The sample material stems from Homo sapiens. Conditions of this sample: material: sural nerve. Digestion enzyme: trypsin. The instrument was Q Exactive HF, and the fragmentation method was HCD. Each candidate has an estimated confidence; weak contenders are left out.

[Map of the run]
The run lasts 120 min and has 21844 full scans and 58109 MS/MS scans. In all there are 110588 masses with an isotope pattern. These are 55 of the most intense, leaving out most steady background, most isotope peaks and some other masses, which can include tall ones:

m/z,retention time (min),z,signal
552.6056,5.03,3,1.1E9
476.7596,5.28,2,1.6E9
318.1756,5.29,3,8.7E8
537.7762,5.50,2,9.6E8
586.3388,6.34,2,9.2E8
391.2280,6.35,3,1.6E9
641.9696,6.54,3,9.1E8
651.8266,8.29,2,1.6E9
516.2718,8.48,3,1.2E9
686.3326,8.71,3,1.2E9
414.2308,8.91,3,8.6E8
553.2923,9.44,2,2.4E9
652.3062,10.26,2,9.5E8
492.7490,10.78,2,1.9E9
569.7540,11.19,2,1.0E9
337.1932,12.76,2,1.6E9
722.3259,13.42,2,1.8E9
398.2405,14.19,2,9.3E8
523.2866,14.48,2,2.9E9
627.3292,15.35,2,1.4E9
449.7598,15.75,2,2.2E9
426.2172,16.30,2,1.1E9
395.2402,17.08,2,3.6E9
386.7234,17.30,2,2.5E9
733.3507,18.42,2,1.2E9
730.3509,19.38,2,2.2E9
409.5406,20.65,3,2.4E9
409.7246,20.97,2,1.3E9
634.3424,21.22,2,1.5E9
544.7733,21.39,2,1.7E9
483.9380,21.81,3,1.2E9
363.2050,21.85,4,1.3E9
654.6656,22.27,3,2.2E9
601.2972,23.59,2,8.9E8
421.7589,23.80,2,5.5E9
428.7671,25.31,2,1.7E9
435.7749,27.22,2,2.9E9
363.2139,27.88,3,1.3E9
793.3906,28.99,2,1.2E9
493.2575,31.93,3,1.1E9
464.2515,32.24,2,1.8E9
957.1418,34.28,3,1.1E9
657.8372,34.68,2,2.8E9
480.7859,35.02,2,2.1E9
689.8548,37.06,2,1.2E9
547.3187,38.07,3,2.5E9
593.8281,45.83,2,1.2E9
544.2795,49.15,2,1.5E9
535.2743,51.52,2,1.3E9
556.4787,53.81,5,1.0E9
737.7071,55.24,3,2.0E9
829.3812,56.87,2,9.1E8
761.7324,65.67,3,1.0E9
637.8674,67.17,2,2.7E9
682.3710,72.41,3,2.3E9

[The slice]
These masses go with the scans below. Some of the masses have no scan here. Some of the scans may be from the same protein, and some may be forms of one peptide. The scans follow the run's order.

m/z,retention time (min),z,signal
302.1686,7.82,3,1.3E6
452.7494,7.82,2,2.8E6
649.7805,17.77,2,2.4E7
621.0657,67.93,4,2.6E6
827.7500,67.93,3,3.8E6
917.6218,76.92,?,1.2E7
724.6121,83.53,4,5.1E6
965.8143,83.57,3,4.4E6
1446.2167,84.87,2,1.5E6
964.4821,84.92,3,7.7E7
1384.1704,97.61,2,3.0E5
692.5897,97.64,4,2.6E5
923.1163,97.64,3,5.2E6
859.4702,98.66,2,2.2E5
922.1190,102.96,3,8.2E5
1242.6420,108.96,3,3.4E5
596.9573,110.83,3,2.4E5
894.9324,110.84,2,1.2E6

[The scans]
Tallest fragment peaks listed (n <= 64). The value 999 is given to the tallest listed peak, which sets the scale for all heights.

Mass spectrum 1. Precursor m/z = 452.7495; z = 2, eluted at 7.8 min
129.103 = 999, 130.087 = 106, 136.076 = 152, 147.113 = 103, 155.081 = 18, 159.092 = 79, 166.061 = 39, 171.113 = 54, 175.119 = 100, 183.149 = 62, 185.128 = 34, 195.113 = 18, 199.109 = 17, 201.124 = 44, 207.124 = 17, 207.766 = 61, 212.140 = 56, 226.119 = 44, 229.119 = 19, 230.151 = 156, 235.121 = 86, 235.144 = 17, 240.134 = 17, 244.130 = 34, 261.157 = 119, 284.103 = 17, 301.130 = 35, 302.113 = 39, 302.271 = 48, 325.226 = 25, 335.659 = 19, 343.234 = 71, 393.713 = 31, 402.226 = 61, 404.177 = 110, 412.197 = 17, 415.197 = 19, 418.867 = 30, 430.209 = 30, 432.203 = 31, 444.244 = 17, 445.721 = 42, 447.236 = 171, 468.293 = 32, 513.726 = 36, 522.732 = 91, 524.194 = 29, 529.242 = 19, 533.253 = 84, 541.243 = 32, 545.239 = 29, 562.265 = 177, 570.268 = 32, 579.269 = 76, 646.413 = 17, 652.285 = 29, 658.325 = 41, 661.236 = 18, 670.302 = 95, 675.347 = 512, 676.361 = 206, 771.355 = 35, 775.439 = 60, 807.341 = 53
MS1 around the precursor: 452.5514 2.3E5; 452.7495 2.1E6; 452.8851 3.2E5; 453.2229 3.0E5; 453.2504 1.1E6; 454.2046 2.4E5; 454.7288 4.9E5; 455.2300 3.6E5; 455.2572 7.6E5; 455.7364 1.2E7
Proposed sequence: TKIDWNK - firm, 99%
Assigned peaks:
y1-H2O	129.103
y1-NH3	130.087
y1	147.113
imm. W	159.092
b2-H2O	212.140
b2	230.151
y2-NH3	244.130
y2	261.157
b3-H2O	325.226
b3	343.234
y6-NH3 2+	393.713
y6 2+	402.226
int. IDW	415.197
y3-NH3	430.209
y3	447.236
int. IDWN	529.242
y4-NH3	545.239
y4	562.265
y5-NH3	658.325
y5	675.347

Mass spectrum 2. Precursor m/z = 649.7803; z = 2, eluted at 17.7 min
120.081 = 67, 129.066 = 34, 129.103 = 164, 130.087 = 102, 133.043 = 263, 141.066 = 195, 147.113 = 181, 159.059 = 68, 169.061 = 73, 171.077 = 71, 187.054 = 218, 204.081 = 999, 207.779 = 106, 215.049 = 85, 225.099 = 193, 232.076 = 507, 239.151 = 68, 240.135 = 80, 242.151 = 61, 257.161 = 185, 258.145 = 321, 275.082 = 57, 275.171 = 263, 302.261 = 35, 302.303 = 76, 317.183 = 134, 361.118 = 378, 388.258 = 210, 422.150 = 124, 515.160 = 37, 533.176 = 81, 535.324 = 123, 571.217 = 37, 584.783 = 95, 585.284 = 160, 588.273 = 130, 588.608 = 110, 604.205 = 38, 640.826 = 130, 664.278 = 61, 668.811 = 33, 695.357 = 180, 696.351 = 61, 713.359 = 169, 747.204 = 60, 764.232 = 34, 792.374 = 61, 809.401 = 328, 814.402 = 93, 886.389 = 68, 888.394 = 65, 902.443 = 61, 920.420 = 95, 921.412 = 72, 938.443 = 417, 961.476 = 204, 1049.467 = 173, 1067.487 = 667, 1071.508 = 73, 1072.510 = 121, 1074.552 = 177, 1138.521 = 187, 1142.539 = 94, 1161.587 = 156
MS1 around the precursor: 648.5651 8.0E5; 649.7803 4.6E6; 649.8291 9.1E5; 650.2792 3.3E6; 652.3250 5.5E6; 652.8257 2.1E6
Proposed sequence: C[Carbamidomethyl]AEENC[Carbamidomethyl]FIQK - firm, 99%
Assigned peaks:
imm. F	120.081
y1-H2O	129.103
y1-NH3	130.087
a1	133.043
y1	147.113
a2	204.081
b2	232.076
int. IQ	242.151
y2-H2O	257.161
y2-NH3	258.145
int. NC[Carbamidomethyl]	275.082
y2	275.171
b3	361.118
y3	388.258
int. NC[Carbamidomethyl]F	422.150
y4	535.324
b5	604.205
y5	695.357
b6-NH3	747.204
b6	764.232
y6-NH3	792.374
y6	809.401
y7-NH3	921.412
y7	938.443
y8-H2O	1049.467
y8	1067.487
y9	1138.521

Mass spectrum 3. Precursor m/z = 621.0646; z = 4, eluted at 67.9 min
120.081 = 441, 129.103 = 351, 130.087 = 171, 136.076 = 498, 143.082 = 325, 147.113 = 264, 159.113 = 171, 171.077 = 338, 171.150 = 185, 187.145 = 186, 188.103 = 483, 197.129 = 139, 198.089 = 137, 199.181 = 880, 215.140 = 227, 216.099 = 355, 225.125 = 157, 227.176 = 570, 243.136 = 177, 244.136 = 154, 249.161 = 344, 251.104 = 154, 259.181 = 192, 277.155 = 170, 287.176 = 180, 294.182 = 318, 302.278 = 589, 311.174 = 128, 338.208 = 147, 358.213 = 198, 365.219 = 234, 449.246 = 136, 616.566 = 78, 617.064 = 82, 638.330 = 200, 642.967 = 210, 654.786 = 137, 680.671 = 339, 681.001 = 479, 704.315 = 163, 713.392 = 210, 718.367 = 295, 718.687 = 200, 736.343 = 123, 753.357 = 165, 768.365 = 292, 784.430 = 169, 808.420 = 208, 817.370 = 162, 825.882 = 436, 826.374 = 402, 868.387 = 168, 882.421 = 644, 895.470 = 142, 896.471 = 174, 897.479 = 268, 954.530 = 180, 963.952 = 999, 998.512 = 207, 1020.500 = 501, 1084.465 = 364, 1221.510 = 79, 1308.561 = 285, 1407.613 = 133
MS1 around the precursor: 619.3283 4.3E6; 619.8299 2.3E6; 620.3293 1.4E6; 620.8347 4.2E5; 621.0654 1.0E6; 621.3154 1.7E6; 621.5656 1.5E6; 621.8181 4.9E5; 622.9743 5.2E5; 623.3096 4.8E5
Proposed sequence: NTLIIYLDKVSHSEDDC[Carbamidomethyl]LAFK - firm, 99%
Assigned peaks:
imm. F	120.081
y1-H2O	129.103
y1-NH3	130.087
imm. Y	136.076
y1	147.113
int. TL-CO	187.145
a2	188.103
int. TL-H2O	197.129
b2-H2O	198.089
int. LI-CO	199.181
int. TL	215.140
b2	216.099
int. LI	227.176
y2-NH3	277.155
y2	294.182
b3-H2O	311.174
y3	365.219
precursor-H2O 4+	616.566
y5	638.330
y16 3+	642.967
y11 2+	654.786
y17 3+	680.671
y17 3+ iso1	681.001
y12 2+	704.315
y18 3+	718.367
y6-NH3	736.343
y6	753.357
y13 2+	768.365
y14-NH3 2+	817.370
y14 2+	825.882
y7	868.387
y15 2+	882.421
y16 2+	963.952
y17 2+	1020.500
y9	1084.465
y10	1221.510
y11	1308.561
y12	1407.613

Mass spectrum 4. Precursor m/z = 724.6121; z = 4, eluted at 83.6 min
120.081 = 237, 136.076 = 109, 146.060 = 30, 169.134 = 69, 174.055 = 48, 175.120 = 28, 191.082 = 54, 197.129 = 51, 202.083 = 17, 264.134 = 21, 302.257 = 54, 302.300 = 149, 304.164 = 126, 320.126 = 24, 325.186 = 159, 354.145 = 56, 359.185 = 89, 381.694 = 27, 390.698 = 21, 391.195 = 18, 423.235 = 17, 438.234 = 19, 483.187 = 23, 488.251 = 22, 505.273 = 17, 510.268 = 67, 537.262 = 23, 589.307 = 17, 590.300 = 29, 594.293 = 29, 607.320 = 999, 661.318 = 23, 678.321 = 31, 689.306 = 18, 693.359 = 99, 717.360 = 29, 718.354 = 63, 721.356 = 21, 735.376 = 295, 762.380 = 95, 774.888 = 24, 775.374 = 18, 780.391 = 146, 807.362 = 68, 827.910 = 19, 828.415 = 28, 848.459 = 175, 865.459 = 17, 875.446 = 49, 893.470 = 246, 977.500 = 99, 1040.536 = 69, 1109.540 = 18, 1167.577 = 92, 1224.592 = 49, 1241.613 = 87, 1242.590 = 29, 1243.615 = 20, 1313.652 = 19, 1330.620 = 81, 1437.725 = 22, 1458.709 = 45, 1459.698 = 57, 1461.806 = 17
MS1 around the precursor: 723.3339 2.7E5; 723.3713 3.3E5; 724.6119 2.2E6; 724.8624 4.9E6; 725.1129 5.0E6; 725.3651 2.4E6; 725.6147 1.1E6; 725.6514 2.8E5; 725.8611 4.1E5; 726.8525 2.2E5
Proposed sequence: KASYSGVSLFSNPVQYW[Trp->Kynurenin]EIQPSTFR - good, 90%
Assigned peaks:
imm. F	120.081
imm. Y	136.076
int. PV-CO	169.134
y1	175.120
int. PV	197.129
int. SN	202.083
y5 2+	304.164
int. W[Trp->Kynurenin]E	320.126
int. PVQ	325.186
int. YW[Trp->Kynurenin]	354.145
y6-H2O 2+	359.185
b8-H2O 2+	381.694
b8 2+	390.698
int. VQY	391.195
y3	423.235
b9-H2O 2+	438.234
int. YW[Trp->Kynurenin]E	483.187
int. PVQY	488.251
y4	510.268
b5	537.262
y5-H2O	589.307
y5-NH3	590.300
b6	594.293
y5	607.320
b13-NH3 2+	661.318
int. PVQYW[Trp->Kynurenin]	678.321
b7	693.359
y6-H2O	717.360
y6-NH3	718.354
y6	735.376
b8-H2O	762.380
b15-NH3 2+	774.888
b8	780.391
int. PVQYW[Trp->Kynurenin]E	807.362
y13 2+	827.910
y13 2+ iso1	828.415
y7	848.459
b9-H2O	875.446
b9	893.470
y8	977.500
b10	1040.536
b11-H2O	1109.540
y9	1167.577
b12-NH3	1224.592
b12	1241.613
y10	1330.620
b14	1437.725
y11	1458.709

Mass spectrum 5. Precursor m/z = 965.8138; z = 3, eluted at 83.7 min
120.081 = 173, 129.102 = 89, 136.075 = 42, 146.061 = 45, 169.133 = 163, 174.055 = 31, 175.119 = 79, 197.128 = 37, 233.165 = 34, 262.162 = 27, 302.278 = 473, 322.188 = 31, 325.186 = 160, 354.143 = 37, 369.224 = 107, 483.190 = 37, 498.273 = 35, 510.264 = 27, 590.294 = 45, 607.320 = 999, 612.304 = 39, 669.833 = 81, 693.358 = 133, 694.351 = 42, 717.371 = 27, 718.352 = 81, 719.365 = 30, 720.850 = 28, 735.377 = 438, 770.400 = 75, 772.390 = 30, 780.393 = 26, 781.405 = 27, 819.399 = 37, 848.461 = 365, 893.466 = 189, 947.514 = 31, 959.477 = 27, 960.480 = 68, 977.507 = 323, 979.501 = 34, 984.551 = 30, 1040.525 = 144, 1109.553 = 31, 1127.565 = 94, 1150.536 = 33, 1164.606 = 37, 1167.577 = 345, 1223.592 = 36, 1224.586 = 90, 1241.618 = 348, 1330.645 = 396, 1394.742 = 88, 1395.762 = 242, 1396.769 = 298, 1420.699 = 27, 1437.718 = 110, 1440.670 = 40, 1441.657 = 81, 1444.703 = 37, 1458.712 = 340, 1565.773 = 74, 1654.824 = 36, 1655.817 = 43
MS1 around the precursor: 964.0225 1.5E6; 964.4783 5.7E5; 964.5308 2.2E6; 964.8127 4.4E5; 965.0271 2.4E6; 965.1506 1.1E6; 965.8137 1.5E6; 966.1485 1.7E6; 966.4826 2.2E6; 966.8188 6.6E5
The same neutral mass as scan 4, at another charge and at about the same time. Recurring here: scan 4's y4, y5, y6, y7, y8, y9, y10 and y11.
Proposed sequence: KASYSGVSLFSNPVQYW[Trp->Kynurenin]EIQPSTFR - good, 90%
Assigned peaks:
imm. F	120.081
imm. Y	136.075
int. PV-CO	169.133
y1	175.119
int. PV	197.128
y2	322.188
int. PVQ	325.186
int. YW[Trp->Kynurenin]	354.143
int. YW[Trp->Kynurenin]E	483.190
y4	510.264
y5-NH3	590.294
y5	607.320
b12-H2O 2+	612.304
b13 2+	669.833
b7	693.358
y6-H2O	717.371
y6-NH3	718.352
b14 2+	719.365
y11-H2O 2+	720.850
y6	735.377
b8	780.393
y13-NH3 2+	819.399
y7	848.461
b9	893.466
y8-H2O	959.477
y8-NH3	960.480
y8	977.507
b10	1040.525
b11-H2O	1109.553
b11	1127.565
y9-NH3	1150.536
y9	1167.577
y21 2+	1223.592
b12-NH3	1224.586
b12	1241.618
y10	1330.645
b14-NH3	1420.699
b14	1437.718
y11-H2O	1440.670
y11-NH3	1441.657
y11	1458.712
b15	1565.773
y13	1654.824
y13 iso1	1655.817

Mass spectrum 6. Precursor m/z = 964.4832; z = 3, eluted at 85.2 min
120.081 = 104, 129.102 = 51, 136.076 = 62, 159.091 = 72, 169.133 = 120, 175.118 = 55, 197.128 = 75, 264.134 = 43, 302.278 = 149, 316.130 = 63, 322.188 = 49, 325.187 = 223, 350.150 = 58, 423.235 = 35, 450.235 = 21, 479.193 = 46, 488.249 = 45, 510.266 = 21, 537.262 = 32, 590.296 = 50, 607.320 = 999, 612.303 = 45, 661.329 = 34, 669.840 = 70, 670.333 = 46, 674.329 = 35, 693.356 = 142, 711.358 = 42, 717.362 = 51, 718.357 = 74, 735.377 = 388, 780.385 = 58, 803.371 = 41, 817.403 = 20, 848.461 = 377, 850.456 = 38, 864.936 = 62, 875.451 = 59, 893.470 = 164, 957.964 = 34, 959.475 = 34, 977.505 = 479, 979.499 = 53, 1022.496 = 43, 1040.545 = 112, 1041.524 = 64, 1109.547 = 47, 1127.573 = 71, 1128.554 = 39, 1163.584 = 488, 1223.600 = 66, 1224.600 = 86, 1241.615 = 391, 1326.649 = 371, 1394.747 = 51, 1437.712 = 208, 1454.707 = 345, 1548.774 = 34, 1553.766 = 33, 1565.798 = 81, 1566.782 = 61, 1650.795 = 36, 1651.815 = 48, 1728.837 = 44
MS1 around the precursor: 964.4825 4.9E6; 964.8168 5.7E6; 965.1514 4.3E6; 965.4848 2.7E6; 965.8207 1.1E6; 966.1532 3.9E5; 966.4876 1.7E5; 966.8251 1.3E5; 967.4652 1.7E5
Against scan 4, this peptide measures about 3.99 Da lighter. Shared peaks include scan 4's b12, y1, y3, y4, y5, y6, y7 and y8. Moved by the same mass: that scan's y9 to 1163.584, y10 to 1326.649, y11 to 1454.707.
Proposed sequence: KASYSGVSLFSNPVQYWEIQPSTFR - firm, 99%
Assigned peaks:
imm. F	120.081
imm. Y	136.076
imm. W	159.091
int. PV-CO	169.133
y1	175.118
int. PV	197.128
int. WE	316.130
y2	322.188
int. PVQ	325.187
int. YW	350.150
y3	423.235
b4	450.235
int. YWE	479.193
int. PVQY	488.249
y4	510.266
b5	537.262
y5-NH3	590.296
y5	607.320
b12-H2O 2+	612.303
b13-NH3 2+	661.329
b13 2+	669.840
int. PVQYW	674.329
b7	693.356
y6-H2O	717.362
y6-NH3	718.357
y6	735.377
b8	780.385
int. PVQYWE	803.371
y13-NH3 2+	817.403
y7	848.461
b16 2+	864.936
b9-H2O	875.451
b9	893.470
b17 2+	957.964
y8	977.505
b18 2+	1022.496
b10	1040.545
b11	1127.573
y9	1163.584
b12-H2O	1223.600
b12-NH3	1224.600
b12	1241.615
y10	1326.649
y11	1454.707
b15-NH3	1548.774
y12	1553.766
b15	1565.798

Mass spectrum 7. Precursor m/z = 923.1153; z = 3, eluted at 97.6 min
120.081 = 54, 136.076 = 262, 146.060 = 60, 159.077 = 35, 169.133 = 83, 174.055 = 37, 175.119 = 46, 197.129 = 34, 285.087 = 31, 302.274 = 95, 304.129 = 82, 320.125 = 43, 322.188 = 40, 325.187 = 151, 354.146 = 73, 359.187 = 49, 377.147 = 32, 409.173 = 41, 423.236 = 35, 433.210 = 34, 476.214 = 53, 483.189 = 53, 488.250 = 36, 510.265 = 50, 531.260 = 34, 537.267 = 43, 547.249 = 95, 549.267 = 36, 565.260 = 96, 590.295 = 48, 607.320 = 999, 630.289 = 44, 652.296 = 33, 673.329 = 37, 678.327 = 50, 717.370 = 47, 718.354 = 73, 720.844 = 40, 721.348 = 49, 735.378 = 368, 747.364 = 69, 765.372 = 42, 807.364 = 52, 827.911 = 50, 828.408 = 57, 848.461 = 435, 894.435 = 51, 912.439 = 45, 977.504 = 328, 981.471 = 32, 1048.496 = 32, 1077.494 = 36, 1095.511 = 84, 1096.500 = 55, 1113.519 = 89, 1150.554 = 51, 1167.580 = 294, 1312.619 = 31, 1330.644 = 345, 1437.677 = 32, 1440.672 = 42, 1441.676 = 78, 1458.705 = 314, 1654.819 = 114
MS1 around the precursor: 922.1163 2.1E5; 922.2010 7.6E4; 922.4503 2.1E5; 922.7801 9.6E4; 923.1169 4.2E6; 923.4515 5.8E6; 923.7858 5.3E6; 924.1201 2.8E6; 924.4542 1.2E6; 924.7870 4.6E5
Against scan 4, this peptide measures about 128.10 Da lighter. Recurring here: that scan's y5, y6, y7, y8, y9, y10, y11 and y13 2+. Shifted by that mass: scan 4's b5 to 409.173 (b4 here), b7 to 565.260 (b6 here), b8 to 652.296 (b7 here), b9 to 765.372 (b8 here), b10 to 912.439 (b9 here).
Proposed sequence: ASYSGVSLFSNPVQYW[Trp->Kynurenin]EIQPSTFR - good, 90%
Assigned peaks:
imm. F	120.081
imm. Y	136.076
b2	159.077
int. PV-CO	169.133
y1	175.119
int. PV	197.129
b3-H2O	304.129
int. W[Trp->Kynurenin]E	320.125
y2	322.188
int. PVQ	325.187
int. YW[Trp->Kynurenin]	354.146
y6-H2O 2+	359.187
b4	409.173
y3	423.236
int. W[Trp->Kynurenin]EI	433.210
int. YW[Trp->Kynurenin]E	483.189
int. PVQY	488.250
y4	510.265
a6	537.267
b6-H2O	547.249
b6	565.260
y5-NH3	590.295
y5	607.320
b7	652.296
int. PVQYW[Trp->Kynurenin]	678.327
y6-H2O	717.370
y6-NH3	718.354
y11-H2O 2+	720.844
y11-NH3 2+	721.348
y6	735.378
b8-H2O	747.364
b8	765.372
int. PVQYW[Trp->Kynurenin]E	807.364
y13 2+	827.911
y13 2+ iso1	828.408
y7	848.461
b9-H2O	894.435
b9	912.439
y8	977.504
b10-H2O	981.471
b11-H2O	1095.511
b11-NH3	1096.500
b11	1113.519
y9-NH3	1150.554
y9	1167.580
y10-H2O	1312.619
y10	1330.644
y11-H2O	1440.672
y11-NH3	1441.676
y11	1458.705
y13	1654.819

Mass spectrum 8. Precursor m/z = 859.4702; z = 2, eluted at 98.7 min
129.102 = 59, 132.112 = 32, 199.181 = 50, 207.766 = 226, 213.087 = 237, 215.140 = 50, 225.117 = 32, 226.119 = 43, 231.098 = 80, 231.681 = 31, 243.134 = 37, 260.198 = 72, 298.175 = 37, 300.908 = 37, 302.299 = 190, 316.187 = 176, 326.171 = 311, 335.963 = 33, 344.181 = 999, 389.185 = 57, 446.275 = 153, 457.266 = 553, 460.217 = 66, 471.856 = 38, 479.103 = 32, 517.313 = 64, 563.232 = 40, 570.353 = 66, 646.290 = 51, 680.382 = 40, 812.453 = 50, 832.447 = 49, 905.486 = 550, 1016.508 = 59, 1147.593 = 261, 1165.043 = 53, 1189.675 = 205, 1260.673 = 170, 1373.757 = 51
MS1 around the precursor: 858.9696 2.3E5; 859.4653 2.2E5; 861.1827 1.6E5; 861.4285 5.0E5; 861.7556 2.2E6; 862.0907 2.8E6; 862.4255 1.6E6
Proposed sequence: unknown

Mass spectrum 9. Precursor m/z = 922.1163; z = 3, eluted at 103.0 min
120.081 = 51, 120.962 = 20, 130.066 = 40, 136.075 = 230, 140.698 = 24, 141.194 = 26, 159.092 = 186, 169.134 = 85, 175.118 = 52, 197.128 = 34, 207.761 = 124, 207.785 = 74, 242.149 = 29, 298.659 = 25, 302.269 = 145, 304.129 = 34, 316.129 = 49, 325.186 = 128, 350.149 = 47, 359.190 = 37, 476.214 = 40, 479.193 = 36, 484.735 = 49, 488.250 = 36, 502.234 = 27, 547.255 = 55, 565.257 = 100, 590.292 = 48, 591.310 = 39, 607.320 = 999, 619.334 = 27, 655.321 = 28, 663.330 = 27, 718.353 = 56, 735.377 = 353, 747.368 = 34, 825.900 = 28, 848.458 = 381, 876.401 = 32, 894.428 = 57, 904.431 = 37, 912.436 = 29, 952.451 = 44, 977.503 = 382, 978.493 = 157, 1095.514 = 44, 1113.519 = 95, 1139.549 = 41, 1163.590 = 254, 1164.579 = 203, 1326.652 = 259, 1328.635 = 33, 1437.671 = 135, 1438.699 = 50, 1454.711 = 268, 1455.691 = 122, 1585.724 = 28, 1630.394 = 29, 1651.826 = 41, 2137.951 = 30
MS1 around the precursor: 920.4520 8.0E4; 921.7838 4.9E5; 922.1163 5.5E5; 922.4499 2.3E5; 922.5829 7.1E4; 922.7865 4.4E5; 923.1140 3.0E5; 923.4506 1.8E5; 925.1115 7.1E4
Against scan 7, the neutral mass is about 3.00 Da lighter. Recurring here: scan 7's b6, b9, b11, y1, y5, y6, y7 and y8. Shifted by that mass: scan 7's y11 to 1455.691, y13 to 1651.826.
Proposed sequence: ASYSGVSLFSNPVQ[Deamidated]YWEIQPSTFR - fair, 75%; else ASYSGVSLFSNPVQYWEIQPSTFR isolated at M+1 - speculative, 10%
A deamidated peptide is hard to tell from a heavier isotope of the unmodified one.
Assigned peaks under the best match:
imm. F	120.081
imm. Y	136.075
imm. W	159.092
int. PV-CO	169.134
y1	175.118
int. PV	197.128
int. IQ	242.149
b3-H2O	304.129
int. WE	316.129
int. YW	350.149
y6-H2O 2+	359.190
int. Q[Deamidated]YW	479.193
b6-H2O	547.255
b6	565.257
y5-NH3	590.292
y5	607.320
y10-NH3 2+	655.321
y6-NH3	718.353
y6	735.377
b8-H2O	747.368
y7	848.458
b9-H2O	894.428
b9	912.436
y8	977.503
b11-H2O	1095.514
b11	1113.519
y9	1163.590
y10	1326.652
y11-H2O	1437.671
b14	1438.699
y11	1455.691
y13	1651.826

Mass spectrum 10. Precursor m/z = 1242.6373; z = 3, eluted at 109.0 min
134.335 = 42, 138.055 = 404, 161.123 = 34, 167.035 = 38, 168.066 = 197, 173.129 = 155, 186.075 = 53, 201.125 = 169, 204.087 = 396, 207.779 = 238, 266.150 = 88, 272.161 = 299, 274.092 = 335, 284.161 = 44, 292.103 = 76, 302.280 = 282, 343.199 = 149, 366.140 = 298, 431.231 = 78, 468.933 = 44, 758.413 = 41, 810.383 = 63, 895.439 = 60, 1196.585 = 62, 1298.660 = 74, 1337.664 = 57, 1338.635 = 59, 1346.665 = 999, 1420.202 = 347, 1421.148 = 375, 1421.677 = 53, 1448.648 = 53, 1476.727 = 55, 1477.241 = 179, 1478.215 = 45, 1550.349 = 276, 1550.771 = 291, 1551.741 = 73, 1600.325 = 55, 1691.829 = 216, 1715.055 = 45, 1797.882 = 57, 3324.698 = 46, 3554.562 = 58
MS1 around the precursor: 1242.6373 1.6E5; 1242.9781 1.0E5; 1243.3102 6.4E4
Proposed sequence: no peptide assigned

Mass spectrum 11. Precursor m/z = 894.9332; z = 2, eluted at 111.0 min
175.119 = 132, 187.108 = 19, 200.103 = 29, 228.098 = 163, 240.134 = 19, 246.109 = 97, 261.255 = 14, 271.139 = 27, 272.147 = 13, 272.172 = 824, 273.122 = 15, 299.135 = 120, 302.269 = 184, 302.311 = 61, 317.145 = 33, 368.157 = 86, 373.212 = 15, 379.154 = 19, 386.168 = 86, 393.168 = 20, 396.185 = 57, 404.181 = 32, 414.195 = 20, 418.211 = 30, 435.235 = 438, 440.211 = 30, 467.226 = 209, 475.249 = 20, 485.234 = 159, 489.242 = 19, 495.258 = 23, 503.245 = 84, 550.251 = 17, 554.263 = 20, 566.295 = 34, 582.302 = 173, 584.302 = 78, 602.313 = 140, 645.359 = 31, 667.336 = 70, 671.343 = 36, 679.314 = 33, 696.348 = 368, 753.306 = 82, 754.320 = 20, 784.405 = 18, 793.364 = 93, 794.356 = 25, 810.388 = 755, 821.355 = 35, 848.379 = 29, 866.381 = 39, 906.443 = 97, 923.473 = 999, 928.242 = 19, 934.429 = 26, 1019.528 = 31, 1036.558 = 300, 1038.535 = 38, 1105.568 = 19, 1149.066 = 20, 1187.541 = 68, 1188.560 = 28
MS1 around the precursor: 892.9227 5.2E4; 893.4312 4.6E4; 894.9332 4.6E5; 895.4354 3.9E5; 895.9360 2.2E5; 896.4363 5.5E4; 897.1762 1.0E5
Proposed sequence: SGTASVVC[Trioxidation]LLNNFYPR - good, 90%
Assigned peaks:
y1	175.119
int. SV	187.108
b3-H2O	228.098
b3	246.109
y2	272.172
b4-H2O	299.135
b4	317.145
b5-H2O	386.168
b5	404.181
y3-NH3	418.211
y3	435.235
a6	475.249
b6-H2O	485.234
int. LNNF	489.242
b6	503.245
y4	582.302
b7-H2O	584.302
b7	602.313
y5-NH3	679.314
y5	696.348
b8	753.306
y6-NH3	793.364
y6	810.388
b9-H2O	848.379
b9	866.381
y7-NH3	906.443
y7	923.473
y8-NH3	1019.528
y8	1036.558
y9	1187.541

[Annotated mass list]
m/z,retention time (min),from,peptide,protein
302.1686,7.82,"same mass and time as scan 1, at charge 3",TKIDWNK,CAPZA2 (or a close relative)
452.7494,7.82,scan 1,TKIDWNK,CAPZA2 (or a close relative)
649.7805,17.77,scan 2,C[Carbamidomethyl]AEENC[Carbamidomethyl]FIQK,C3
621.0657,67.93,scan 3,NTLIIYLDKVSHSEDDC[Carbamidomethyl]LAFK,C3
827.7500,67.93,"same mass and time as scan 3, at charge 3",NTLIIYLDKVSHSEDDC[Carbamidomethyl]LAFK,C3
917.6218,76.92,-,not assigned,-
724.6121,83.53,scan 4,KASYSGVSLFSNPVQYW[Trp->Kynurenin]EIQPSTFR,DCN
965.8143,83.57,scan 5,KASYSGVSLFSNPVQYW[Trp->Kynurenin]EIQPSTFR,DCN
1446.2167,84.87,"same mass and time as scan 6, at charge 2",KASYSGVSLFSNPVQYWEIQPSTFR,DCN
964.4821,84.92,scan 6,KASYSGVSLFSNPVQYWEIQPSTFR,DCN
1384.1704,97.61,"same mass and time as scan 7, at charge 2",ASYSGVSLFSNPVQYW[Trp->Kynurenin]EIQPSTFR,DCN
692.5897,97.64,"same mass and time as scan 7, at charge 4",ASYSGVSLFSNPVQYW[Trp->Kynurenin]EIQPSTFR,DCN
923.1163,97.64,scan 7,ASYSGVSLFSNPVQYW[Trp->Kynurenin]EIQPSTFR,DCN
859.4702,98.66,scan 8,not assigned,-
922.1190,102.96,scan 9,ASYSGVSLFSNPVQ[Deamidated]YWEIQPSTFR (uncertain),DCN
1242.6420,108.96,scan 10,not assigned,-
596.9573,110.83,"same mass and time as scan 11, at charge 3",SGTASVVC[Trioxidation]LLNNFYPR,Immunoglobulin kappa light chain (P0DOX7) (or a close relative)
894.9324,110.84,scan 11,SGTASVVC[Trioxidation]LLNNFYPR,Immunoglobulin kappa light chain (P0DOX7) (or a close relative)

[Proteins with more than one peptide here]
- Scans 2 and 3: 2 peptides of Complement C3 (C3, P01024). These scans cover residues 1442-1462 and 1513-1522 of its 1663 residues.
- Scans 4, 5, 6, 7 and 9: 2 peptides of Decorin (DCN, P07585). These scans cover residues 321-345 of its 359 residues.